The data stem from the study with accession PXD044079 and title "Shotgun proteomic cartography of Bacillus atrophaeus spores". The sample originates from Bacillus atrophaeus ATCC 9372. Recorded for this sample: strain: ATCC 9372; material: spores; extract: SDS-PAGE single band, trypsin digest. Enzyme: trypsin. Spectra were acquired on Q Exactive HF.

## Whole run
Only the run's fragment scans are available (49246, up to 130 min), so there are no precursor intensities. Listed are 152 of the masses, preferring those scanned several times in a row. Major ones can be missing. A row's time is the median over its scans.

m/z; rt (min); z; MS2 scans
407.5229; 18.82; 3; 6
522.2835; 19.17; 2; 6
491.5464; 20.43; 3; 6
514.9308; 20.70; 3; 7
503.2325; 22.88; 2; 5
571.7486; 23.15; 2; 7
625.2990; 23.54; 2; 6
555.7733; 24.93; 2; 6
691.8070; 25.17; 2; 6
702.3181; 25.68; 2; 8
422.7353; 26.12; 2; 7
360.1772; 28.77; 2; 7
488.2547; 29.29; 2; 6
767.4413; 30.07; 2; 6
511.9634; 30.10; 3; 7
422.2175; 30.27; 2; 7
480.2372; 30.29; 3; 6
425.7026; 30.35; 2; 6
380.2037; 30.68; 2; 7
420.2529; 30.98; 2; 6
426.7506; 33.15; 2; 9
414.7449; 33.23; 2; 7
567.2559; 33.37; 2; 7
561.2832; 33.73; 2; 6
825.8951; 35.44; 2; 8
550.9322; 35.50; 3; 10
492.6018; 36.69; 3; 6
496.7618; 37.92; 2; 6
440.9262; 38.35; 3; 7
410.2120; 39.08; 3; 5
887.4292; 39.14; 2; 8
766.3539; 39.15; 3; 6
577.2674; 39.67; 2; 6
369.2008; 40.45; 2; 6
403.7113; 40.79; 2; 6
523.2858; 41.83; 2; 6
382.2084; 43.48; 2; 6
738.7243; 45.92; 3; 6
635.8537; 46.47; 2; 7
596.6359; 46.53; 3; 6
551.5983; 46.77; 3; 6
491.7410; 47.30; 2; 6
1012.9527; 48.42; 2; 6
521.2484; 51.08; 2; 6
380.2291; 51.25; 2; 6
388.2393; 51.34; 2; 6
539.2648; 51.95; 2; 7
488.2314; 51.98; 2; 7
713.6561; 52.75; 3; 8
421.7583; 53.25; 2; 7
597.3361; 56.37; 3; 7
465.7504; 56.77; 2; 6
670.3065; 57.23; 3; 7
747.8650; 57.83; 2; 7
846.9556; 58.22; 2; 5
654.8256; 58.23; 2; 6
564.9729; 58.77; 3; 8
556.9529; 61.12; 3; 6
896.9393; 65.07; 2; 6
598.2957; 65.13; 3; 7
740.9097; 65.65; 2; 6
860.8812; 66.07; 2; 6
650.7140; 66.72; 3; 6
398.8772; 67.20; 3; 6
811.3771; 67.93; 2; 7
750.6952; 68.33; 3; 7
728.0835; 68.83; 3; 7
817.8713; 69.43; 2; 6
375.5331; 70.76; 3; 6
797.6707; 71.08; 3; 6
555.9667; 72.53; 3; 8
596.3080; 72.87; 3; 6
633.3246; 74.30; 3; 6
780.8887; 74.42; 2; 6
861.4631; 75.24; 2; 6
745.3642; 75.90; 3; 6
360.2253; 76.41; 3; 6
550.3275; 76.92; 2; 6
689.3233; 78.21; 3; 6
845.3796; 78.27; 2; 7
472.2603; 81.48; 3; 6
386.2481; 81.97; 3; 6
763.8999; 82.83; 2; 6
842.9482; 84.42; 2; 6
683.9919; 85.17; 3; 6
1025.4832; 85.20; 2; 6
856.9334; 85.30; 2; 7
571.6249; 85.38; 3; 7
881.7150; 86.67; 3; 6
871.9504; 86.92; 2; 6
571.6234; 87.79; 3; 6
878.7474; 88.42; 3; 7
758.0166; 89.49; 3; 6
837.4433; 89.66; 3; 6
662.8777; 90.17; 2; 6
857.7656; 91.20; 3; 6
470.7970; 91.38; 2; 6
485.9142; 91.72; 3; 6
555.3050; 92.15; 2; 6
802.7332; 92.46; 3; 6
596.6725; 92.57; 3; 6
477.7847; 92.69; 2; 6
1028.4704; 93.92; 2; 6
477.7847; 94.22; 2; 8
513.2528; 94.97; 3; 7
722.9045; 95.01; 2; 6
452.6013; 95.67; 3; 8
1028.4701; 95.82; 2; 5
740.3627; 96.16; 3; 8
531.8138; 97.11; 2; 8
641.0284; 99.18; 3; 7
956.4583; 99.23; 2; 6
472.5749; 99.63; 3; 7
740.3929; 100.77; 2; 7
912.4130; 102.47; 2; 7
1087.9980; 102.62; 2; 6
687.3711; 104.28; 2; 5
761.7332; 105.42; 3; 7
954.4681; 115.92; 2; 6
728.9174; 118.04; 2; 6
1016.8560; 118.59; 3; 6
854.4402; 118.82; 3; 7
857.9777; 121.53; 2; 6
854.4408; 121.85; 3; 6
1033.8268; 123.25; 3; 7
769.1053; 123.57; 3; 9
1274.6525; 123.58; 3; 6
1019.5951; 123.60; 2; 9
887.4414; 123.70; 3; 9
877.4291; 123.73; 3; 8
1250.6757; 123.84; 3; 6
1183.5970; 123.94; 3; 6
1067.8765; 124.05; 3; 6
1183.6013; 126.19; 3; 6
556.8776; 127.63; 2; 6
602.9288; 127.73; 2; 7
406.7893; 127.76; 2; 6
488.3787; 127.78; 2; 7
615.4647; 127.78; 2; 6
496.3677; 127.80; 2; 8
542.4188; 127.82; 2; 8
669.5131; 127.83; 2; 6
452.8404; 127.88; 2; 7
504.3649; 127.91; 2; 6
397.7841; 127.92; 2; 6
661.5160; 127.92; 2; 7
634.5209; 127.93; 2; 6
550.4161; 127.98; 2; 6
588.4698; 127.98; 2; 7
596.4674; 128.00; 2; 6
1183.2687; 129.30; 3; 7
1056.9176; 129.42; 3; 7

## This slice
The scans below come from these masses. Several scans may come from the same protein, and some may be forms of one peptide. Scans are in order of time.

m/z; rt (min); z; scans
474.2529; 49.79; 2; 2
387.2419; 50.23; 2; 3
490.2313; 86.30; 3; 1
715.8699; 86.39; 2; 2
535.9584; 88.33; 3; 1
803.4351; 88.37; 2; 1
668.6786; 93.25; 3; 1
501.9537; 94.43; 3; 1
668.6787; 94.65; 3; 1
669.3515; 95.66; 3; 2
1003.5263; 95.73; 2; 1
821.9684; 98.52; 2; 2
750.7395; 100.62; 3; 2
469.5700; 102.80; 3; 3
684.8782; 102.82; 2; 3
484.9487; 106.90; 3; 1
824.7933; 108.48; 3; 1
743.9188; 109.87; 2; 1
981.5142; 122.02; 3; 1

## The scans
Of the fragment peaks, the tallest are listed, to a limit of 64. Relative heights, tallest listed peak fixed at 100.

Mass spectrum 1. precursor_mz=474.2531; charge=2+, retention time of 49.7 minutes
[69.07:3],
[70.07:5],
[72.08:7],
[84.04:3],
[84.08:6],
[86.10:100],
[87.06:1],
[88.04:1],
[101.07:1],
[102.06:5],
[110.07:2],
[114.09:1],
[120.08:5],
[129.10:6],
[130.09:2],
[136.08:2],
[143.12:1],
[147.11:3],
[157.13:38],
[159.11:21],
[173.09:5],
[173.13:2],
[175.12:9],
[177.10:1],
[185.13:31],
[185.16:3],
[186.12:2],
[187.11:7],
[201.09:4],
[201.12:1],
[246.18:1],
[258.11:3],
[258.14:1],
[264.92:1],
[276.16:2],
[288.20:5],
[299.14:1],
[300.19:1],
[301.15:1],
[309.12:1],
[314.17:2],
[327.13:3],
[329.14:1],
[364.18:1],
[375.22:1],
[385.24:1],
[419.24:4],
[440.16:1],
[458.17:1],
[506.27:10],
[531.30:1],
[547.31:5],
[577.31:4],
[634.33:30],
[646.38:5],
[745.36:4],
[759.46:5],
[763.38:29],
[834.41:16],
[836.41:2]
Candidate: IAEGASMLR
Assignment confidence: 0.99
Lower-ranked matches: n/a
Matched peaks:
[69.07:3] ?,
[70.07:5] ?,
[72.08:7] ?,
[84.04:3] imm(E-H2O),
[84.08:6] ?,
[86.10:100] imm(L/I),
[87.06:1] ?,
[88.04:1] ?,
[101.07:1] ?,
[102.06:5] imm(E),
[110.07:2] ?,
[114.09:1] ?,
[120.08:5] ?,
[129.10:6] ?,
[130.09:2] ?,
[136.08:2] ?,
[143.12:1] ?,
[147.11:3] ?,
[157.13:38] a2,
[159.11:21] ?,
[173.09:5] int(AE-CO),
[173.13:2] ?,
[175.12:9] y1,
[177.10:1] ?,
[185.13:31] b2,
[185.16:3] ?,
[186.12:2] ?,
[187.11:7] ?,
[201.09:4] int(AE),
[201.12:1] ?,
[246.18:1] ?,
[258.11:3] int(AEG),
[258.14:1] ?,
[264.92:1] ?,
[276.16:2] ?,
[288.20:5] y2,
[299.14:1] ?,
[300.19:1] ?,
[301.15:1] ?,
[309.12:1] ?,
[314.17:2] b3,
[327.13:3] ?,
[329.14:1] int(AEGA),
[364.18:1] ?,
[375.22:1] ?,
[385.24:1] ?,
[419.24:4] y3,
[440.16:1] ?,
[458.17:1] ?,
[506.27:10] y4,
[531.30:1] ?,
[547.31:5] ?,
[577.31:4] y5,
[634.33:30] y6,
[646.38:5] ?,
[745.36:4] y7-H2O,
[759.46:5] ?,
[763.38:29] y7,
[834.41:16] y8,
[836.41:2] ?

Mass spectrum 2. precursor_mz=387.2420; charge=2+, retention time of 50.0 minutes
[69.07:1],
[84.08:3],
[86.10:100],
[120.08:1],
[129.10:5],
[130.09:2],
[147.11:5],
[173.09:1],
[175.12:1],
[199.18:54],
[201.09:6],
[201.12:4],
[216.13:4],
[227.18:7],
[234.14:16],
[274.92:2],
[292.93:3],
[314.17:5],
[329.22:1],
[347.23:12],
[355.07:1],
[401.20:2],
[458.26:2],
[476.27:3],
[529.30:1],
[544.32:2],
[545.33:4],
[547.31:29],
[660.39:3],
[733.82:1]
Candidate: LIAELSK
Assignment confidence: 0.99
Lower-ranked matches: n/a
Matched peaks:
[69.07:1] ?,
[84.08:3] imm(K-NH3),
[86.10:100] imm(L/I),
[120.08:1] ?,
[129.10:5] y1-H2O,
[130.09:2] y1-NH3,
[147.11:5] y1,
[173.09:1] int(AE-CO),
[175.12:1] ?,
[199.18:54] a2,
[201.09:6] int(AE),
[201.12:4] int(LS),
[216.13:4] y2-H2O,
[227.18:7] b2,
[234.14:16] y2,
[274.92:2] ?,
[292.93:3] ?,
[314.17:5] int(IAE),
[329.22:1] y3-H2O,
[347.23:12] y3,
[355.07:1] ?,
[401.20:2] int(AELS),
[458.26:2] y4-H2O,
[476.27:3] y4,
[529.30:1] y5-H2O,
[544.32:2] ?,
[545.33:4] ?,
[547.31:29] y5,
[660.39:3] y6,
[733.82:1] ?

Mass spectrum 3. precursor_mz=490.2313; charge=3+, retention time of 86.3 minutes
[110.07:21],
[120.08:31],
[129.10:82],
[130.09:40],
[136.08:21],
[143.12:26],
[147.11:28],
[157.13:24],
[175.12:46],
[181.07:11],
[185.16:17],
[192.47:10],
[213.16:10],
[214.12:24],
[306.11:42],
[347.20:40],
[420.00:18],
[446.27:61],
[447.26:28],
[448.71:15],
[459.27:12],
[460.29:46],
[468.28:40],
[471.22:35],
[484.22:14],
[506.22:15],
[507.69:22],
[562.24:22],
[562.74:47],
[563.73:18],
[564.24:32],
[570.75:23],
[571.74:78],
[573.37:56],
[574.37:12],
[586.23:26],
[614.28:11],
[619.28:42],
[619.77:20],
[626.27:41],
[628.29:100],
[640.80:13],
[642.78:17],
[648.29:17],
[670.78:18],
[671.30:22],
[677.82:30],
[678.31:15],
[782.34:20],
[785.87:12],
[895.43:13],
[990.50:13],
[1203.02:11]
Candidate: GGVIMDVVNAEQAK plus a calcium ion in place of two protons (+37.947 Da), site not determined
Assignment confidence: 0.40
Lower-ranked matches: something unlisted, 0.60
Matched peaks:
[110.07:21] ?,
[120.08:31] ?,
[129.10:82] y1-H2O,
[130.09:40] y1-NH3,
[136.08:21] ?,
[143.12:26] ?,
[147.11:28] y1,
[157.13:24] ?,
[175.12:46] ?,
[181.07:11] ?,
[185.16:17] ?,
[192.47:10] ?,
[213.16:10] ?,
[214.12:24] b3,
[306.11:42] ?,
[347.20:40] ?,
[420.00:18] ?,
[446.27:61] ?,
[447.26:28] ?,
[448.71:15] y8++,
[459.27:12] ?,
[460.29:46] ?,
[468.28:40] ?,
[471.22:35] y13+++,
[484.22:14] ?,
[506.22:15] y9++,
[507.69:22] ?,
[562.24:22] ?,
[562.74:47] y10-H2O++,
[563.73:18] ?,
[564.24:32] ?,
[570.75:23] ?,
[571.74:78] y10++,
[573.37:56] ?,
[574.37:12] ?,
[586.23:26] ?,
[614.28:11] ?,
[619.28:42] y11-H2O++,
[619.77:20] y11-NH3++,
[626.27:41] ?,
[628.29:100] y11++,
[640.80:13] ?,
[642.78:17] ?,
[648.29:17] ?,
[670.78:18] ?,
[671.30:22] ?,
[677.82:30] y12++,
[678.31:15] ?,
[782.34:20] ?,
[785.87:12] ?,
[895.43:13] ?,
[990.50:13] ?,
[1203.02:11] ?

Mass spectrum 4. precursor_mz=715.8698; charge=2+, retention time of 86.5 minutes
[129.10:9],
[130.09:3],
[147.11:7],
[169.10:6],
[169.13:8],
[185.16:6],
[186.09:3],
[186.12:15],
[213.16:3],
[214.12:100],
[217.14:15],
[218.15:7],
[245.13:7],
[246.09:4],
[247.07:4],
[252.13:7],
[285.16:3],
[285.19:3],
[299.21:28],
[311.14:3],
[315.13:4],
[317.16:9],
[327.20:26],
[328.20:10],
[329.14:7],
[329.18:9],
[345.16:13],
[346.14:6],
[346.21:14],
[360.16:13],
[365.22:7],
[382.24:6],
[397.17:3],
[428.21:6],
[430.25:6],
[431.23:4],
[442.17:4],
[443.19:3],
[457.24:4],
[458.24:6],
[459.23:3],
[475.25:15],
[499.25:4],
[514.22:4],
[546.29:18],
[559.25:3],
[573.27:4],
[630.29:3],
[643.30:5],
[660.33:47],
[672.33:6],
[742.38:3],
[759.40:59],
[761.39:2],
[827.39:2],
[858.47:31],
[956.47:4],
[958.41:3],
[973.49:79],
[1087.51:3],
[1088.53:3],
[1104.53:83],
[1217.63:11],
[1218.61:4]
Candidate: GGVIMDVVNAEQAK
Assignment confidence: 0.99
Lower-ranked matches: n/a
Matched peaks:
[129.10:9] y1-H2O,
[130.09:3] y1-NH3,
[147.11:7] y1,
[169.10:6] ?,
[169.13:8] ?,
[185.16:6] int(VI-CO),
[186.09:3] int(NA),
[186.12:15] a3,
[213.16:3] int(VI),
[214.12:100] b3,
[217.14:15] int(IM-CO),
[218.15:7] y2,
[245.13:7] int(IM),
[246.09:4] ?,
[247.07:4] int(MD),
[252.13:7] ?,
[285.16:3] int(VNA),
[285.19:3] ?,
[299.21:28] a4,
[311.14:3] int(AEQ-H2O),
[315.13:4] int(NAE),
[317.16:9] ?,
[327.20:26] b4,
[328.20:10] y3-H2O,
[329.14:7] int(AEQ),
[329.18:9] y3-NH3,
[345.16:13] ?,
[346.14:6] int(MDV),
[346.21:14] y3,
[360.16:13] int(IMD),
[365.22:7] ?,
[382.24:6] ?,
[397.17:3] ?,
[428.21:6] int(DVVN),
[430.25:6] a5,
[431.23:4] ?,
[442.17:4] ?,
[443.19:3] int(NAEQ),
[457.24:4] y4-H2O,
[458.24:6] b5,
[459.23:3] ?,
[475.25:15] y4,
[499.25:4] ?,
[514.22:4] ?,
[546.29:18] y5,
[559.25:3] ?,
[573.27:4] b6,
[630.29:3] ?,
[643.30:5] y6-NH3,
[660.33:47] y6,
[672.33:6] b7,
[742.38:3] y7-NH3,
[759.40:59] y7,
[761.39:2] ?,
[827.39:2] ?,
[858.47:31] y8,
[956.47:4] y9-NH3,
[958.41:3] ?,
[973.49:79] y9,
[1087.51:3] y10-NH3,
[1088.53:3] ?,
[1104.53:83] y10,
[1217.63:11] ?,
[1218.61:4] ?

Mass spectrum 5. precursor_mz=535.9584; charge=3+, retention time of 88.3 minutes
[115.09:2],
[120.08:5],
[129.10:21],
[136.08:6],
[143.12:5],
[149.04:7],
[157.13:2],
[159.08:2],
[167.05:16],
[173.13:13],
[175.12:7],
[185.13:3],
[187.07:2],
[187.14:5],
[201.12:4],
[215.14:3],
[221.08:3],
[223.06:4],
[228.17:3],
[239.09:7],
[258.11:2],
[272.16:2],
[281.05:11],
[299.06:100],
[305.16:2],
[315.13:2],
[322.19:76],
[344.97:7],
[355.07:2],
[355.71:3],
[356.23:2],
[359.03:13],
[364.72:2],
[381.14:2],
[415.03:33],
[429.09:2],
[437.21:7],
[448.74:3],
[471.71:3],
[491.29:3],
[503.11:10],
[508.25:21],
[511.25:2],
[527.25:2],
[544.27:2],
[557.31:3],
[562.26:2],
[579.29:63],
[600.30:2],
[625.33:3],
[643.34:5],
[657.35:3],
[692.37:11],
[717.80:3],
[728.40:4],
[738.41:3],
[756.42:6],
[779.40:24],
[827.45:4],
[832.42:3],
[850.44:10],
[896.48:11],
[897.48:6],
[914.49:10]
Candidate: VKQGETLASIAADFR
Assignment confidence: 0.99
Lower-ranked matches: n/a
Matched peaks:
[115.09:2] ?,
[120.08:5] imm(F),
[129.10:21] ?,
[136.08:6] ?,
[143.12:5] ?,
[149.04:7] ?,
[157.13:2] int(LA-CO),
[159.08:2] int(AS),
[167.05:16] ?,
[173.13:13] int(SI-CO),
[175.12:7] y1,
[185.13:3] int(LA),
[187.07:2] int(GE),
[187.14:5] int(TL-CO),
[201.12:4] int(SI),
[215.14:3] int(TL),
[221.08:3] ?,
[223.06:4] ?,
[228.17:3] b2,
[239.09:7] ?,
[258.11:2] int(AAD),
[272.16:2] int(LAS),
[281.05:11] ?,
[299.06:100] ?,
[305.16:2] y2-NH3,
[315.13:2] int(QGE),
[322.19:76] y2,
[344.97:7] ?,
[355.07:2] ?,
[355.71:3] ?,
[356.23:2] b3,
[359.03:13] ?,
[364.72:2] ?,
[381.14:2] ?,
[415.03:33] ?,
[429.09:2] ?,
[437.21:7] y3,
[448.74:3] b9-H2O++,
[471.71:3] ?,
[491.29:3] ?,
[503.11:10] ?,
[508.25:21] y4,
[511.25:2] ?,
[527.25:2] ?,
[544.27:2] ?,
[557.31:3] ?,
[562.26:2] y5-NH3,
[579.29:63] y5,
[600.30:2] ?,
[625.33:3] b6-H2O,
[643.34:5] b6,
[657.35:3] ?,
[692.37:11] y6,
[717.80:3] ?,
[728.40:4] ?,
[738.41:3] b7-H2O,
[756.42:6] b7,
[779.40:24] y7,
[827.45:4] b8,
[832.42:3] y8-H2O,
[850.44:10] y8,
[896.48:11] b9-H2O,
[897.48:6] ?,
[914.49:10] b9

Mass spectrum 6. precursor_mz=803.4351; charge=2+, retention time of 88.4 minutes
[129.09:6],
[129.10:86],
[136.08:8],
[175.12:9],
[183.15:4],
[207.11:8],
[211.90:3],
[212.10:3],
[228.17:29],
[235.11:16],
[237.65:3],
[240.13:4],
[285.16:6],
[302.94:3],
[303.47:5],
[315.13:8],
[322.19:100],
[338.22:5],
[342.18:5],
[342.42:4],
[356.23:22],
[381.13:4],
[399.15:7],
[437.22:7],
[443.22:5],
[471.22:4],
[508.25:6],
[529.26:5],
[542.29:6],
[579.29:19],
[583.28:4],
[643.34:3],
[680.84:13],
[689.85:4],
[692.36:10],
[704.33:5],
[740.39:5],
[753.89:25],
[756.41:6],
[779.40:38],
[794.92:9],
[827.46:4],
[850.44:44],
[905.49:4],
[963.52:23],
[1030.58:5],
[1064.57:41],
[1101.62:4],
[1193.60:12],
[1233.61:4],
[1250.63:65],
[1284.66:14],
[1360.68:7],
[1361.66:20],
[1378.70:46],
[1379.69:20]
The same neutral mass as scan 5, in a different charge state and at about the same time. The peaks in common include scan 5's y1, y2, y3, y4, y5, y6, y7 and y8.
Candidate: VKQGETLASIAADFR
Assignment confidence: 0.99
Lower-ranked matches: n/a
Matched peaks:
[129.09:6] ?,
[129.10:86] ?,
[136.08:8] ?,
[175.12:9] y1,
[183.15:4] ?,
[207.11:8] ?,
[211.90:3] ?,
[212.10:3] ?,
[228.17:29] b2,
[235.11:16] ?,
[237.65:3] ?,
[240.13:4] ?,
[285.16:6] ?,
[302.94:3] ?,
[303.47:5] ?,
[315.13:8] int(QGE),
[322.19:100] y2,
[338.22:5] b3-H2O,
[342.18:5] ?,
[342.42:4] ?,
[356.23:22] b3,
[381.13:4] ?,
[399.15:7] ?,
[437.22:7] y3,
[443.22:5] int(KQGE),
[471.22:4] ?,
[508.25:6] y4,
[529.26:5] ?,
[542.29:6] b5,
[579.29:19] y5,
[583.28:4] ?,
[643.34:3] b6,
[680.84:13] y13-H2O++,
[689.85:4] y13++,
[692.36:10] y6,
[704.33:5] ?,
[740.39:5] ?,
[753.89:25] y14++,
[756.41:6] b7,
[779.40:38] y7,
[794.92:9] precursor-NH3++,
[827.46:4] b8,
[850.44:44] y8,
[905.49:4] ?,
[963.52:23] y9,
[1030.58:5] ?,
[1064.57:41] y10,
[1101.62:4] ?,
[1193.60:12] y11,
[1233.61:4] y12-NH3,
[1250.63:65] y12,
[1284.66:14] b13,
[1360.68:7] y13-H2O,
[1361.66:20] y13-NH3,
[1378.70:46] y13,
[1379.69:20] ?

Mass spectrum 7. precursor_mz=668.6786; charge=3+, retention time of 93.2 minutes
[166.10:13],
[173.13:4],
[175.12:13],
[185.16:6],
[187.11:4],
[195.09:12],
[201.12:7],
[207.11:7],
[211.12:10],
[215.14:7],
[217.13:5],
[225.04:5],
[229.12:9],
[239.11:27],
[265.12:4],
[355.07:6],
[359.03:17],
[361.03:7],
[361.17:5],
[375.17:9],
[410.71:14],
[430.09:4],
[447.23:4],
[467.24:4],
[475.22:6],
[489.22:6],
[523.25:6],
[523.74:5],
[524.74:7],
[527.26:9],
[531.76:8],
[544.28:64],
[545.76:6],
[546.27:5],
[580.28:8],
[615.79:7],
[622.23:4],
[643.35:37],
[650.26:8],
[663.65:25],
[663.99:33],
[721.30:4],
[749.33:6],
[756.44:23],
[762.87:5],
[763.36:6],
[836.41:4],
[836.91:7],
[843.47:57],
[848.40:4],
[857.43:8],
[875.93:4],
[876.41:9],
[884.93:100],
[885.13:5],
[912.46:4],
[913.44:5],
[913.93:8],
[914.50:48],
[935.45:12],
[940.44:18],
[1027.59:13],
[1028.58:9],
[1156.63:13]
Candidate: M(+15.99)YNKD(-18.01)VVELASIVPNGTR
Assignment confidence: 0.80
Lower-ranked matches: something unlisted, 0.20
Matched peaks:
[166.10:13] ?,
[173.13:4] int(SI-CO),
[175.12:13] y1,
[185.16:6] ?,
[187.11:4] ?,
[195.09:12] ?,
[201.12:7] int(SI),
[207.11:7] ?,
[211.12:10] ?,
[215.14:7] ?,
[217.13:5] ?,
[225.04:5] ?,
[229.12:9] int(VE),
[239.11:27] ?,
[265.12:4] ?,
[355.07:6] ?,
[359.03:17] ?,
[361.03:7] ?,
[361.17:5] ?,
[375.17:9] b6++,
[410.71:14] ?,
[430.09:4] ?,
[447.23:4] y4,
[467.24:4] ?,
[475.22:6] ?,
[489.22:6] b8++,
[523.25:6] ?,
[523.74:5] ?,
[524.74:7] ?,
[527.26:9] y5-NH3,
[531.76:8] ?,
[544.28:64] y5,
[545.76:6] b9++,
[546.27:5] ?,
[580.28:8] ?,
[615.79:7] b11-H2O++,
[622.23:4] ?,
[643.35:37] y6,
[650.26:8] b5,
[663.65:25] ?,
[663.99:33] ?,
[721.30:4] ?,
[749.33:6] b6,
[756.44:23] y7,
[762.87:5] ?,
[763.36:6] ?,
[836.41:4] b15++,
[836.91:7] b15++ iso1,
[843.47:57] y8,
[848.40:4] b7,
[857.43:8] ?,
[875.93:4] ?,
[876.41:9] ?,
[884.93:100] ?,
[885.13:5] ?,
[912.46:4] ?,
[913.44:5] b8-CH4SO,
[913.93:8] ?,
[914.50:48] y9,
[935.45:12] ?,
[940.44:18] ?,
[1027.59:13] y10,
[1028.58:9] ?,
[1156.63:13] y11

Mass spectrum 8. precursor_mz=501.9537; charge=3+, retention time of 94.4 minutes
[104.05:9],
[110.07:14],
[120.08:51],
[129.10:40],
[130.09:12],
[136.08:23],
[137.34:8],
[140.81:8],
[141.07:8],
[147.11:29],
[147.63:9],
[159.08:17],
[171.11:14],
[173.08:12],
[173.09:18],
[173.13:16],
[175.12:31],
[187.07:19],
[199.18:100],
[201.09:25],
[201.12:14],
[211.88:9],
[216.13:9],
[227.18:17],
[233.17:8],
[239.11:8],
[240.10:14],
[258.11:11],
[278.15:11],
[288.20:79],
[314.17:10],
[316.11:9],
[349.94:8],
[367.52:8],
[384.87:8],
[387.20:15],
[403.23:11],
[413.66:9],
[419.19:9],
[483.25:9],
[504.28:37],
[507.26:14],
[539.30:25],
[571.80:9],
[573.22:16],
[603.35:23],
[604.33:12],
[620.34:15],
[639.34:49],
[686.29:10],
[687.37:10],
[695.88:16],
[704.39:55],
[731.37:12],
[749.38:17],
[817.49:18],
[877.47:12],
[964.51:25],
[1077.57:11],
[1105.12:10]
Compared with scan 2, this peptide measures about 730.37 Da heavier. Shared peaks include that scan's b2 and y1. Shifted by that mass: that scan's y2 to 964.51 (y9 here).
Candidate: LIAELSKELGTAMK
Assignment confidence: 0.99
Lower-ranked matches: n/a
Matched peaks:
[104.05:9] imm(M),
[110.07:14] ?,
[120.08:51] ?,
[129.10:40] y1-H2O,
[130.09:12] y1-NH3,
[136.08:23] ?,
[137.34:8] ?,
[140.81:8] ?,
[141.07:8] ?,
[147.11:29] y1,
[147.63:9] ?,
[159.08:17] ?,
[171.11:14] ?,
[173.08:12] ?,
[173.09:18] ?,
[173.13:16] ?,
[175.12:31] ?,
[187.07:19] ?,
[199.18:100] a2,
[201.09:25] ?,
[201.12:14] ?,
[211.88:9] ?,
[216.13:9] ?,
[227.18:17] b2,
[233.17:8] ?,
[239.11:8] ?,
[240.10:14] ?,
[258.11:11] ?,
[278.15:11] y2,
[288.20:79] ?,
[314.17:10] int(IAE),
[316.11:9] ?,
[349.94:8] ?,
[367.52:8] ?,
[384.87:8] ?,
[387.20:15] ?,
[403.23:11] ?,
[413.66:9] ?,
[419.19:9] ?,
[483.25:9] ?,
[504.28:37] ?,
[507.26:14] y5,
[539.30:25] y10++,
[571.80:9] ?,
[573.22:16] ?,
[603.35:23] ?,
[604.33:12] ?,
[620.34:15] y6,
[639.34:49] y12++,
[686.29:10] ?,
[687.37:10] y13-NH3++,
[695.88:16] y13++,
[704.39:55] ?,
[731.37:12] y7-H2O,
[749.38:17] y7,
[817.49:18] ?,
[877.47:12] y8,
[964.51:25] y9,
[1077.57:11] ?,
[1105.12:10] ?
Likely co-fragmented peptide: GEEQEIITVTDLR/3 at m/z 501.60, with y1 175.12, b2 187.07, y2 288.20, b3 316.11, y3 403.23, y4 504.28, y5 603.35, b6 686.29, y6 704.39

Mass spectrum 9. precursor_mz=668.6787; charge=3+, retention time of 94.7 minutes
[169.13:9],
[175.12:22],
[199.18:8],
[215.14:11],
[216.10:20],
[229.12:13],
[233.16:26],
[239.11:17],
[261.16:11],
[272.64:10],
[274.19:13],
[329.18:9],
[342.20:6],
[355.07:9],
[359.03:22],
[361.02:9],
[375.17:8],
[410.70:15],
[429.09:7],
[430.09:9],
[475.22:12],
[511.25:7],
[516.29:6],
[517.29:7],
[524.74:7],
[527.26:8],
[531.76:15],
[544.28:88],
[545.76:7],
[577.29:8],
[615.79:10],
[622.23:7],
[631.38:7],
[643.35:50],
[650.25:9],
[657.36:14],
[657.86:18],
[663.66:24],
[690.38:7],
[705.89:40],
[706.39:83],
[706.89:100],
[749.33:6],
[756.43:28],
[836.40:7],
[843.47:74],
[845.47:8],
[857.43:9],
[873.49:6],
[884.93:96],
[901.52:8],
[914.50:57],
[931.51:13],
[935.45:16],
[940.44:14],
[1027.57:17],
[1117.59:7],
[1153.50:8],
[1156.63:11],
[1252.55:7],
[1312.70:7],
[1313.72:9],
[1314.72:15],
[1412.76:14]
Candidate: M(+15.99)YNKD(-18.01)VVELASIVPNGTR
Assignment confidence: 0.75
Lower-ranked matches: something unlisted, 0.25
Matched peaks:
[169.13:9] ?,
[175.12:22] y1,
[199.18:8] ?,
[215.14:11] ?,
[216.10:20] ?,
[229.12:13] ?,
[233.16:26] ?,
[239.11:17] ?,
[261.16:11] ?,
[272.64:10] y5++,
[274.19:13] ?,
[329.18:9] ?,
[342.20:6] int(VEL),
[355.07:9] ?,
[359.03:22] ?,
[361.02:9] ?,
[375.17:8] b6++,
[410.70:15] ?,
[429.09:7] ?,
[430.09:9] ?,
[475.22:12] ?,
[511.25:7] ?,
[516.29:6] ?,
[517.29:7] ?,
[524.74:7] ?,
[527.26:8] y5-NH3,
[531.76:15] ?,
[544.28:88] y5,
[545.76:7] b9++,
[577.29:8] ?,
[615.79:10] b11-H2O++,
[622.23:7] ?,
[631.38:7] ?,
[643.35:50] y6,
[650.25:9] ?,
[657.36:14] ?,
[657.86:18] ?,
[663.66:24] ?,
[690.38:7] ?,
[705.89:40] ?,
[706.39:83] ?,
[706.89:100] ?,
[749.33:6] b6,
[756.43:28] y7,
[836.40:7] ?,
[843.47:74] y8,
[845.47:8] ?,
[857.43:9] ?,
[873.49:6] ?,
[884.93:96] ?,
[901.52:8] ?,
[914.50:57] y9,
[931.51:13] ?,
[935.45:16] ?,
[940.44:14] ?,
[1027.57:17] y10,
[1117.59:7] ?,
[1153.50:8] ?,
[1156.63:11] y11,
[1252.55:7] ?,
[1312.70:7] ?,
[1313.72:9] ?,
[1314.72:15] ?,
[1412.76:14] ?

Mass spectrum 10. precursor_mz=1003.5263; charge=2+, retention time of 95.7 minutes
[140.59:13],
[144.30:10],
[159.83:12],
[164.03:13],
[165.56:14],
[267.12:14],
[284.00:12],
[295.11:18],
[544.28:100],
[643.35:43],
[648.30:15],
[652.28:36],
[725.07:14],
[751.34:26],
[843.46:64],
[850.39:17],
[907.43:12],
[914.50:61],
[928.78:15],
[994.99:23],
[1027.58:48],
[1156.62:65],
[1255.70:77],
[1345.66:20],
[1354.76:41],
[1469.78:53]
Candidate: MYNKDVVELASIVPNGTR
Assignment confidence: 0.99
Lower-ranked matches: n/a
Matched peaks:
[140.59:13] ?,
[144.30:10] ?,
[159.83:12] ?,
[164.03:13] ?,
[165.56:14] ?,
[267.12:14] a2,
[284.00:12] ?,
[295.11:18] b2,
[544.28:100] y5,
[643.35:43] y6,
[648.30:15] ?,
[652.28:36] b5,
[725.07:14] ?,
[751.34:26] b6,
[843.46:64] y8,
[850.39:17] ?,
[907.43:12] ?,
[914.50:61] y9,
[928.78:15] ?,
[994.99:23] precursor-NH3++,
[1027.58:48] y10,
[1156.62:65] y11,
[1255.70:77] y12,
[1345.66:20] b12-H2O,
[1354.76:41] y13,
[1469.78:53] y14

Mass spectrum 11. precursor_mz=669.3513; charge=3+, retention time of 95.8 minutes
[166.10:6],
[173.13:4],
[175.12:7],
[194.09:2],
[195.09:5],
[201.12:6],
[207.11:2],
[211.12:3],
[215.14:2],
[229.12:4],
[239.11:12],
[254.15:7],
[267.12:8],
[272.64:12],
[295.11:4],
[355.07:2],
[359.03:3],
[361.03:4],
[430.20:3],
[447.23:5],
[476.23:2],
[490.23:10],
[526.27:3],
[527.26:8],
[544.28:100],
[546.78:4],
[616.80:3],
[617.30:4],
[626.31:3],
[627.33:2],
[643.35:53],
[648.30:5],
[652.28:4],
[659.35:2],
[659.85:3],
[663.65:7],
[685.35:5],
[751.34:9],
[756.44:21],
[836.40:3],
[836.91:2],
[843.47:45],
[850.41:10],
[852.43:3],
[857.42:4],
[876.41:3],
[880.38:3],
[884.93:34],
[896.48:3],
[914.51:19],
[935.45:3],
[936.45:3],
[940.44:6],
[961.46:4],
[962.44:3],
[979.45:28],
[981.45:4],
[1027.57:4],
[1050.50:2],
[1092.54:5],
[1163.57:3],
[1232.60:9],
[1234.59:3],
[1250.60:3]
The same neutral mass as scan 10, at another charge and at about the same time. The peaks in common include that scan's b2, b5, b6, y5, y6, y8 and y9.
Candidate: MYNKDVVELASIVPNGTR
Assignment confidence: 0.99
Lower-ranked matches: n/a
Matched peaks:
[166.10:6] ?,
[173.13:4] int(SI-CO),
[175.12:7] y1,
[194.09:2] ?,
[195.09:5] ?,
[201.12:6] int(SI),
[207.11:2] ?,
[211.12:3] ?,
[215.14:2] ?,
[229.12:4] int(VE),
[239.11:12] ?,
[254.15:7] ?,
[267.12:8] a2,
[272.64:12] y5++,
[295.11:4] b2,
[355.07:2] ?,
[359.03:3] ?,
[361.03:4] ?,
[430.20:3] y4-NH3,
[447.23:5] y4,
[476.23:2] ?,
[490.23:10] b8++,
[526.27:3] y5-H2O,
[527.26:8] y5-NH3,
[544.28:100] y5,
[546.78:4] b9++,
[616.80:3] b11-H2O++,
[617.30:4] b11-NH3++,
[626.31:3] ?,
[627.33:2] ?,
[643.35:53] y6,
[648.30:5] ?,
[652.28:4] b5,
[659.35:2] ?,
[659.85:3] ?,
[663.65:7] ?,
[685.35:5] ?,
[751.34:9] b6,
[756.44:21] y7,
[836.40:3] ?,
[836.91:2] ?,
[843.47:45] y8,
[850.41:10] b7,
[852.43:3] ?,
[857.42:4] b16-NH3++,
[876.41:3] ?,
[880.38:3] ?,
[884.93:34] ?,
[896.48:3] y9-H2O,
[914.51:19] y9,
[935.45:3] ?,
[936.45:3] ?,
[940.44:6] ?,
[961.46:4] ?,
[962.44:3] ?,
[979.45:28] b8,
[981.45:4] ?,
[1027.57:4] ?,
[1050.50:2] ?,
[1092.54:5] b9,
[1163.57:3] b10,
[1232.60:9] b11-H2O,
[1234.59:3] ?,
[1250.60:3] b11

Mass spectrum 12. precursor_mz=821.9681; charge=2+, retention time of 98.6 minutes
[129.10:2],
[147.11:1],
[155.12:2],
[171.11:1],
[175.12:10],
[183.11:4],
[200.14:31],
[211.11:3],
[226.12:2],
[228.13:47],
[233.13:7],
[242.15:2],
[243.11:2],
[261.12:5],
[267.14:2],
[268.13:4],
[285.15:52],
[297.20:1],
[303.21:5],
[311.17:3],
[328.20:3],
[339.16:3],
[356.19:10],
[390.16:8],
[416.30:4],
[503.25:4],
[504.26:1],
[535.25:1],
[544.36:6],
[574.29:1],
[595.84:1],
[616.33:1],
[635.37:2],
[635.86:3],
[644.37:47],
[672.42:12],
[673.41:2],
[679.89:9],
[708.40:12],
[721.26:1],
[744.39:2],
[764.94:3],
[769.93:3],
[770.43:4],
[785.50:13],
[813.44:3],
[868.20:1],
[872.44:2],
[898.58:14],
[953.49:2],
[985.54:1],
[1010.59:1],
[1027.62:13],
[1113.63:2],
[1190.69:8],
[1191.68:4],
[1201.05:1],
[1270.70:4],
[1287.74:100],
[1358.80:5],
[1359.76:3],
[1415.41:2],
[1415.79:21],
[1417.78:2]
Candidate: NLGAPYELLQQIKR
Assignment confidence: 0.99
Lower-ranked matches: n/a
Matched peaks:
[129.10:2] ?,
[147.11:1] ?,
[155.12:2] ?,
[171.11:1] int(LG),
[175.12:10] y1,
[183.11:4] ?,
[200.14:31] a2,
[211.11:3] b2-NH3,
[226.12:2] int(GAP),
[228.13:47] b2,
[233.13:7] int(PY-CO),
[242.15:2] int(LQ),
[243.11:2] ?,
[261.12:5] int(PY),
[267.14:2] b3-H2O,
[268.13:4] b3-NH3,
[285.15:52] b3,
[297.20:1] ?,
[303.21:5] y2,
[311.17:3] ?,
[328.20:3] a4,
[339.16:3] b4-NH3,
[356.19:10] b4,
[390.16:8] int(PYE),
[416.30:4] y3,
[503.25:4] int(PYEL),
[504.26:1] ?,
[535.25:1] ?,
[544.36:6] y4,
[574.29:1] ?,
[595.84:1] y9++,
[616.33:1] int(PYELL),
[635.37:2] y10-H2O++,
[635.86:3] y10-NH3++,
[644.37:47] y10++,
[672.42:12] y5,
[673.41:2] ?,
[679.89:9] y11++,
[708.40:12] y12++,
[721.26:1] ?,
[744.39:2] int(PYELLQ),
[764.94:3] y13++,
[769.93:3] ?,
[770.43:4] ?,
[785.50:13] y6,
[813.44:3] precursor-NH3++,
[868.20:1] ?,
[872.44:2] ?,
[898.58:14] y7,
[953.49:2] ?,
[985.54:1] ?,
[1010.59:1] y8-NH3,
[1027.62:13] y8,
[1113.63:2] ?,
[1190.69:8] y9,
[1191.68:4] ?,
[1201.05:1] ?,
[1270.70:4] y10-NH3,
[1287.74:100] y10,
[1358.80:5] ?,
[1359.76:3] ?,
[1415.41:2] ?,
[1415.79:21] y12,
[1417.78:2] ?

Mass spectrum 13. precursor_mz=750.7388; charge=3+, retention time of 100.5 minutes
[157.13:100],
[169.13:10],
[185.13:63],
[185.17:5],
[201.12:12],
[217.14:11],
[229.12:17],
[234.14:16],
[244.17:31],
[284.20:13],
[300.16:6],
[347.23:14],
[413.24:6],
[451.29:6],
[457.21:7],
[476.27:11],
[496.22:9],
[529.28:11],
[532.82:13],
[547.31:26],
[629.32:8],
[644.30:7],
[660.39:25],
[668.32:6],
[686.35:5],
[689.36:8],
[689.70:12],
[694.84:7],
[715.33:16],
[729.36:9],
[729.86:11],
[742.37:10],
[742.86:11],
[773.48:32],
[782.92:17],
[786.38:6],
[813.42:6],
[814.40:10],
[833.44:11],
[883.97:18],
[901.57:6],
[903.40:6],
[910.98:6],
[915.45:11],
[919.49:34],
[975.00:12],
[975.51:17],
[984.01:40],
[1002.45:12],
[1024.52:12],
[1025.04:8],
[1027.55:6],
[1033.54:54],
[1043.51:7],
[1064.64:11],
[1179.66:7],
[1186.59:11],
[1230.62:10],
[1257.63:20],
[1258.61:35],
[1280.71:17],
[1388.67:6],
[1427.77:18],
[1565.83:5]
Against scan 2, this peptide measures about 1476.73 Da heavier. Shared peaks include scan 2's y2, y3, y4, y5 and y6.
Candidate: AIVEATTHFTDYKLIAELSK
Assignment confidence: 0.99
Lower-ranked matches: n/a
Matched peaks:
[157.13:100] a2,
[169.13:10] ?,
[185.13:63] b2,
[185.17:5] ?,
[201.12:12] int(LS),
[217.14:11] ?,
[229.12:17] int(VE),
[234.14:16] y2,
[244.17:31] ?,
[284.20:13] b3,
[300.16:6] int(VEA),
[347.23:14] y3,
[413.24:6] b4,
[451.29:6] y8++,
[457.21:7] ?,
[476.27:11] y4,
[496.22:9] ?,
[529.28:11] ?,
[532.82:13] y9++,
[547.31:26] y5,
[629.32:8] ?,
[644.30:7] ?,
[660.39:25] y6,
[668.32:6] ?,
[686.35:5] ?,
[689.36:8] y18+++,
[689.70:12] y18+++ iso1,
[694.84:7] ?,
[715.33:16] ?,
[729.36:9] ?,
[729.86:11] ?,
[742.37:10] ?,
[742.86:11] ?,
[773.48:32] y7,
[782.92:17] y13++,
[786.38:6] ?,
[813.42:6] ?,
[814.40:10] ?,
[833.44:11] y14++,
[883.97:18] y15++,
[901.57:6] y8,
[903.40:6] ?,
[910.98:6] y16-NH3++,
[915.45:11] ?,
[919.49:34] y16++,
[975.00:12] y17-H2O++,
[975.51:17] y17-H2O++ iso1,
[984.01:40] y17++,
[1002.45:12] ?,
[1024.52:12] ?,
[1025.04:8] ?,
[1027.55:6] ?,
[1033.54:54] y18++,
[1043.51:7] ?,
[1064.64:11] y9,
[1179.66:7] y10,
[1186.59:11] ?,
[1230.62:10] ?,
[1257.63:20] ?,
[1258.61:35] ?,
[1280.71:17] y11,
[1388.67:6] ?,
[1427.77:18] y12,
[1565.83:5] ?

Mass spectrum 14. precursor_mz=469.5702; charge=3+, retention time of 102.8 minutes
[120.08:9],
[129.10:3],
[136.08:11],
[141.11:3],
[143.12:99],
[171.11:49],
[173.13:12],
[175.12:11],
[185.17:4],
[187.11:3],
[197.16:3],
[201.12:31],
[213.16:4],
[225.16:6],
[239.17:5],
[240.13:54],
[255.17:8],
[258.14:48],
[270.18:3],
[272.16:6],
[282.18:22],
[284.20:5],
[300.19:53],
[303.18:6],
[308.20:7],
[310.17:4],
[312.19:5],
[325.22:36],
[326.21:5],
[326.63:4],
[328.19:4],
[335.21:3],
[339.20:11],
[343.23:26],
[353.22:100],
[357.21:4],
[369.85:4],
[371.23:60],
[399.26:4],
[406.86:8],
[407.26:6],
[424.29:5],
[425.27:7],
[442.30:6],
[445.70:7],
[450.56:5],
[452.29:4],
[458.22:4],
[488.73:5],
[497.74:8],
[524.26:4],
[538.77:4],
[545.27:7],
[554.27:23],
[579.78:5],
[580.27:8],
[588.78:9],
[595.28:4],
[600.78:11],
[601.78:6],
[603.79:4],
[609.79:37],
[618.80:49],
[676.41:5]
Candidate: no peptide assigned

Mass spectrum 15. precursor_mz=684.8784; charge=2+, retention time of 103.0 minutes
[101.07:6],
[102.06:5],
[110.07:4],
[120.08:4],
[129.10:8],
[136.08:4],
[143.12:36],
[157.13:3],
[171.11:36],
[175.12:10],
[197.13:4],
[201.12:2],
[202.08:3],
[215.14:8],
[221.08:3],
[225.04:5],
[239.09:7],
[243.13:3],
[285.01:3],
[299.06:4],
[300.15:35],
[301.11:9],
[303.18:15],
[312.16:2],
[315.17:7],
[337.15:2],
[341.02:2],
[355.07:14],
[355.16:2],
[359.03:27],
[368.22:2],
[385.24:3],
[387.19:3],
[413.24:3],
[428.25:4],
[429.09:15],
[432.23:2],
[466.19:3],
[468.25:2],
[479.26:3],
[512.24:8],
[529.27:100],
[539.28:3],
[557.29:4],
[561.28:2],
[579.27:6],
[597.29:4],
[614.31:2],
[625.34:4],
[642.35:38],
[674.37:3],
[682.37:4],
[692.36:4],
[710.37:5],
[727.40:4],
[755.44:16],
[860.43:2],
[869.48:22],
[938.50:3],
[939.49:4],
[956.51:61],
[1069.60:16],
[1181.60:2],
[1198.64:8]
Candidate: GIEISNLLPEQR
Assignment confidence: 0.99
Lower-ranked matches: n/a
Matched peaks:
[101.07:6] imm(Q),
[102.06:5] imm(E),
[110.07:4] ?,
[120.08:4] ?,
[129.10:8] ?,
[136.08:4] ?,
[143.12:36] a2,
[157.13:3] ?,
[171.11:36] b2,
[175.12:10] y1,
[197.13:4] ?,
[201.12:2] int(IS),
[202.08:3] int(SN),
[215.14:8] int(IE-CO),
[221.08:3] ?,
[225.04:5] ?,
[239.09:7] ?,
[243.13:3] int(IE),
[285.01:3] ?,
[299.06:4] ?,
[300.15:35] b3,
[301.11:9] ?,
[303.18:15] y2,
[312.16:2] ?,
[315.17:7] int(ISN),
[337.15:2] int(PEQ-H2O),
[341.02:2] ?,
[355.07:14] ?,
[355.16:2] int(PEQ),
[359.03:27] ?,
[368.22:2] ?,
[385.24:3] a4,
[387.19:3] ?,
[413.24:3] b4,
[428.25:4] int(ISNL),
[429.09:15] ?,
[432.23:2] ?,
[466.19:3] ?,
[468.25:2] int(LPEQ),
[479.26:3] ?,
[512.24:8] y4-NH3,
[529.27:100] y4,
[539.28:3] ?,
[557.29:4] ?,
[561.28:2] ?,
[579.27:6] ?,
[597.29:4] b6-NH3,
[614.31:2] b6,
[625.34:4] ?,
[642.35:38] y5,
[674.37:3] ?,
[682.37:4] ?,
[692.36:4] ?,
[710.37:5] b7-NH3,
[727.40:4] b7,
[755.44:16] y6,
[860.43:2] ?,
[869.48:22] y7,
[938.50:3] y8-H2O,
[939.49:4] y8-NH3,
[956.51:61] y8,
[1069.60:16] y9,
[1181.60:2] y10-NH3,
[1198.64:8] y10

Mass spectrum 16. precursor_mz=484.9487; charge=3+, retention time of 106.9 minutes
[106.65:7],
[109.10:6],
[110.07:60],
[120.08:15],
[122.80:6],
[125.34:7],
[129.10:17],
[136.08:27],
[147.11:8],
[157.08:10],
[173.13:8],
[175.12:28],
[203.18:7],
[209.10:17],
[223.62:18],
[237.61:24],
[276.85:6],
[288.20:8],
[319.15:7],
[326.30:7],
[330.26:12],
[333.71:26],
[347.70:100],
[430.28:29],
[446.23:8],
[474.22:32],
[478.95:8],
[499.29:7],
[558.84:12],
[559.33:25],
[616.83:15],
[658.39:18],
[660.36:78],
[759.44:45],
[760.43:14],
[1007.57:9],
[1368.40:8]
Candidate: no reliable match

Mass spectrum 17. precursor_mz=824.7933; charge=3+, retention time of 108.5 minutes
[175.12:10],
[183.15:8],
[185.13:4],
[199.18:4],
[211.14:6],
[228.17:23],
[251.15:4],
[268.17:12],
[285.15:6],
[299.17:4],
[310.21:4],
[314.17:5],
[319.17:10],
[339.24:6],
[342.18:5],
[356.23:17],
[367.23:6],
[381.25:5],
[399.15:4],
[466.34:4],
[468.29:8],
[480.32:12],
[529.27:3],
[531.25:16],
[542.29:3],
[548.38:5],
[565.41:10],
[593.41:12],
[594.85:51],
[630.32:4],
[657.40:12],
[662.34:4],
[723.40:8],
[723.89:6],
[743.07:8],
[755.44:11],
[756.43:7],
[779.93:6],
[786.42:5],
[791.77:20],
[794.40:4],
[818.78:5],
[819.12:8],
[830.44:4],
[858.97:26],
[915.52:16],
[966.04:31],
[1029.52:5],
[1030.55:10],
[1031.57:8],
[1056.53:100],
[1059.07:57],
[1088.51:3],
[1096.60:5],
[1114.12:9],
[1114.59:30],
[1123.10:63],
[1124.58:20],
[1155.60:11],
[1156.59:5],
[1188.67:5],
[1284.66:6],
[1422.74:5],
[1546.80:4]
Relative to scan 6, this peptide measures about 866.50 Da heavier. The peaks in common include scan 6's b2, b3, b5, b7 and y1. Shifted by that mass, divided by the ion's charge: that scan's y2 to 1188.67 (y10 here), y13++ to 1123.10 (y21++ here).
Candidate: VKQGETLASIAADFRIDQAALVR
Assignment confidence: 0.99
Lower-ranked matches: n/a
Matched peaks:
[175.12:10] y1,
[183.15:8] ?,
[185.13:4] int(LA),
[199.18:4] ?,
[211.14:6] b2-NH3,
[228.17:23] b2,
[251.15:4] ?,
[268.17:12] ?,
[285.15:6] ?,
[299.17:4] ?,
[310.21:4] ?,
[314.17:5] ?,
[319.17:10] ?,
[339.24:6] ?,
[342.18:5] ?,
[356.23:17] b3,
[367.23:6] ?,
[381.25:5] ?,
[399.15:4] ?,
[466.34:4] ?,
[468.29:8] ?,
[480.32:12] ?,
[529.27:3] ?,
[531.25:16] ?,
[542.29:3] b5,
[548.38:5] ?,
[565.41:10] ?,
[593.41:12] ?,
[594.85:51] y10++,
[630.32:4] ?,
[657.40:12] y6,
[662.34:4] ?,
[723.40:8] y13++,
[723.89:6] ?,
[743.07:8] ?,
[755.44:11] ?,
[756.43:7] b7,
[779.93:6] y14++,
[786.42:5] ?,
[791.77:20] y22+++,
[794.40:4] ?,
[818.78:5] precursor-H2O+++,
[819.12:8] precursor-NH3+++,
[830.44:4] ?,
[858.97:26] y16++,
[915.52:16] y17++,
[966.04:31] y18++,
[1029.52:5] ?,
[1030.55:10] y19++,
[1031.57:8] ?,
[1056.53:100] ?,
[1059.07:57] y20++,
[1088.51:3] ?,
[1096.60:5] ?,
[1114.12:9] ?,
[1114.59:30] y21-NH3++,
[1123.10:63] y21++,
[1124.58:20] ?,
[1155.60:11] ?,
[1156.59:5] ?,
[1188.67:5] y10,
[1284.66:6] ?,
[1422.74:5] ?,
[1546.80:4] ?

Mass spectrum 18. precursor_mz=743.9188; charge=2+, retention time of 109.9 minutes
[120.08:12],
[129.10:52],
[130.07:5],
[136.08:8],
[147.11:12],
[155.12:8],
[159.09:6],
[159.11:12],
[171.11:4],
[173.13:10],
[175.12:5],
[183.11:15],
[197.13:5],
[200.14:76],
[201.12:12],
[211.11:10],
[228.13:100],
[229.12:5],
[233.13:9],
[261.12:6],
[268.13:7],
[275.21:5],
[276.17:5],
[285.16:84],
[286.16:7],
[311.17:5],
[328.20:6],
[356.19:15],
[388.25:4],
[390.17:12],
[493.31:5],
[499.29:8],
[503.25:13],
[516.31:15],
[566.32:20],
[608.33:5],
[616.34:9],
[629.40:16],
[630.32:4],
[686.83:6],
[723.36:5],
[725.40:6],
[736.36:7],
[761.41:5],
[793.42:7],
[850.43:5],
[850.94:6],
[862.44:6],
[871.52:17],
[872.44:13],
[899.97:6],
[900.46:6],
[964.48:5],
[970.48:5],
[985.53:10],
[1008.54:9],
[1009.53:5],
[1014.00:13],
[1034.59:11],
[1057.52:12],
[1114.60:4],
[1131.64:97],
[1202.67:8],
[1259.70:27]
Compared with scan 12, the neutral mass is about 156.10 Da lighter. Shared peaks include scan 12's b2, b3 and b4. Shifted by that mass: that scan's y2 to 147.11 (y1 here), y4 to 388.25 (y3 here), y5 to 516.31 (y4 here), y6 to 629.40 (y5 here), y8 to 871.52 (y7 here).
Candidate: NLGAPYELLQQIK
Assignment confidence: 0.99
Lower-ranked matches: n/a
Matched peaks:
[120.08:12] ?,
[129.10:52] y1-H2O,
[130.07:5] ?,
[136.08:8] imm(Y),
[147.11:12] y1,
[155.12:8] ?,
[159.09:6] ?,
[159.11:12] ?,
[171.11:4] int(LG),
[173.13:10] ?,
[175.12:5] ?,
[183.11:15] ?,
[197.13:5] ?,
[200.14:76] a2,
[201.12:12] ?,
[211.11:10] b2-NH3,
[228.13:100] b2,
[229.12:5] ?,
[233.13:9] int(PY-CO),
[261.12:6] int(PY),
[268.13:7] b3-NH3,
[275.21:5] ?,
[276.17:5] ?,
[285.16:84] b3,
[286.16:7] ?,
[311.17:5] ?,
[328.20:6] a4,
[356.19:15] b4,
[388.25:4] y3,
[390.17:12] int(PYE),
[493.31:5] ?,
[499.29:8] y4-NH3,
[503.25:13] int(PYEL),
[516.31:15] y4,
[566.32:20] y9++,
[608.33:5] ?,
[616.34:9] int(PYELL),
[629.40:16] y5,
[630.32:4] ?,
[686.83:6] ?,
[723.36:5] ?,
[725.40:6] ?,
[736.36:7] ?,
[761.41:5] ?,
[793.42:7] ?,
[850.43:5] ?,
[850.94:6] ?,
[862.44:6] ?,
[871.52:17] y7,
[872.44:13] ?,
[899.97:6] ?,
[900.46:6] ?,
[964.48:5] ?,
[970.48:5] ?,
[985.53:10] ?,
[1008.54:9] ?,
[1009.53:5] ?,
[1014.00:13] ?,
[1034.59:11] y8,
[1057.52:12] ?,
[1114.60:4] ?,
[1131.64:97] y9,
[1202.67:8] y10,
[1259.70:27] y11

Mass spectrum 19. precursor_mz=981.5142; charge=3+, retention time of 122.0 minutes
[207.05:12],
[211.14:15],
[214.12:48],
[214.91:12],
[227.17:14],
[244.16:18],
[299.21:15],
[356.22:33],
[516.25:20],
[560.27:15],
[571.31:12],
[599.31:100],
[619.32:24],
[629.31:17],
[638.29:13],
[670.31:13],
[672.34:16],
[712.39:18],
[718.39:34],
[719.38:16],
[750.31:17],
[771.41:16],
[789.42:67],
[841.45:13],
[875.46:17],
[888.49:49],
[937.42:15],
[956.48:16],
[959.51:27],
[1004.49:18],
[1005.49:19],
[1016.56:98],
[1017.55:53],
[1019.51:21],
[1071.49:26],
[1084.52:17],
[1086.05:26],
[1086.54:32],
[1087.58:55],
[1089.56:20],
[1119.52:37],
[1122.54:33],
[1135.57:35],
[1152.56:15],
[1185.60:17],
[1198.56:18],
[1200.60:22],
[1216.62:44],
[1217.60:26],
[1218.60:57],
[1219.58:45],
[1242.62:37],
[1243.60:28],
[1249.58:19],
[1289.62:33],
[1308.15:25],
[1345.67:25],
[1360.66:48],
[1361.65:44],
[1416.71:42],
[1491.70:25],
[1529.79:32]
Candidate: GGVIMDVVNAEQAKIAEEAGAVAVMALER via the M+1 peak
Assignment confidence: 0.99
Lower-ranked matches: n/a
Matched peaks:
[207.05:12] ?,
[211.14:15] ?,
[214.12:48] b3,
[214.91:12] ?,
[227.17:14] ?,
[244.16:18] ?,
[299.21:15] ?,
[356.22:33] ?,
[516.25:20] ?,
[560.27:15] ?,
[571.31:12] ?,
[599.31:100] ?,
[619.32:24] y5,
[629.31:17] ?,
[638.29:13] ?,
[670.31:13] ?,
[672.34:16] b7,
[712.39:18] ?,
[718.39:34] y6,
[719.38:16] ?,
[750.31:17] ?,
[771.41:16] b8,
[789.42:67] y7,
[841.45:13] ?,
[875.46:17] ?,
[888.49:49] y8,
[937.42:15] ?,
[956.48:16] b10,
[959.51:27] y9,
[1004.49:18] ?,
[1005.49:19] ?,
[1016.56:98] y10,
[1017.55:53] ?,
[1019.51:21] ?,
[1071.49:26] ?,
[1084.52:17] ?,
[1086.05:26] y21++,
[1086.54:32] ?,
[1087.58:55] y11,
[1089.56:20] ?,
[1119.52:37] ?,
[1122.54:33] ?,
[1135.57:35] y22++,
[1152.56:15] ?,
[1185.60:17] ?,
[1198.56:18] ?,
[1200.60:22] ?,
[1216.62:44] y12,
[1217.60:26] ?,
[1218.60:57] b25-H2O++,
[1219.58:45] ?,
[1242.62:37] y24++,
[1243.60:28] ?,
[1249.58:19] ?,
[1289.62:33] ?,
[1308.15:25] y25++,
[1345.67:25] y13,
[1360.66:48] ?,
[1361.65:44] ?,
[1416.71:42] y14,
[1491.70:25] ?,
[1529.79:32] y15

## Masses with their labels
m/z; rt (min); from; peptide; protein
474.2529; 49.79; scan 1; IAEGASMLR; pdxS
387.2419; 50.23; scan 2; LIAELSK; pdxS
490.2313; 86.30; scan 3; GGVIMDVVNAEQAK + a calcium ion in place of two protons (+37.947 Da) (site open) (only a guess); pdxS, if the peptide is right
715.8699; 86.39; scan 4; GGVIMDVVNAEQAK; pdxS
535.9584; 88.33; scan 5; VKQGETLASIAADFR; Murein transglycosylase (A0ABM5LVQ9)
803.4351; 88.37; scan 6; VKQGETLASIAADFR; Murein transglycosylase (A0ABM5LVQ9)
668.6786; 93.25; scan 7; M(+15.99)YNKD(-18.01)VVELASIVPNGTR (uncertain); Murein transglycosylase (A0ABM5LVQ9), if the peptide is right
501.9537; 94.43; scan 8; LIAELSKELGTAMK; pdxS
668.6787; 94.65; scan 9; M(+15.99)YNKD(-18.01)VVELASIVPNGTR (uncertain); Murein transglycosylase (A0ABM5LVQ9), if the peptide is right
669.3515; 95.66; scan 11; MYNKDVVELASIVPNGTR; Murein transglycosylase (A0ABM5LVQ9)
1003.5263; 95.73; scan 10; MYNKDVVELASIVPNGTR; Murein transglycosylase (A0ABM5LVQ9)
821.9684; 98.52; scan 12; NLGAPYELLQQIKR; pdxS
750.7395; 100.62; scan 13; AIVEATTHFTDYKLIAELSK; pdxS
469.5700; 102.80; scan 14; unlabelled; -
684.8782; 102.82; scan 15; GIEISNLLPEQR; pdxS
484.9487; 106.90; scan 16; unlabelled; -
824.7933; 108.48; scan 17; VKQGETLASIAADFRIDQAALVR; Murein transglycosylase (A0ABM5LVQ9)
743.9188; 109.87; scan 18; NLGAPYELLQQIK; pdxS
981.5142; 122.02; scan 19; GGVIMDVVNAEQAKIAEEAGAVAVMALER via the M+1 peak; pdxS

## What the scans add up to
- Scans 1, 2, 4, 8, 12, 13, 15, 18 and 19: 9 peptides of Pyridoxal 5'-phosphate synthase subunit PdxS (pdxS, A0ABN3ZF65). These scans cover residues 19-47, 139-147, 188-201 and 250-288 of its 294 residues. Scan 3 may belong here too.
- Scans 5, 6, 10, 11 and 17: 3 peptides of Murein transglycosylase (BATR1942_04790, A0ABM5LVQ9). These scans cover residues 9-31 and 146-163 of its 168 residues. Scans 7 and 9 may belong here too.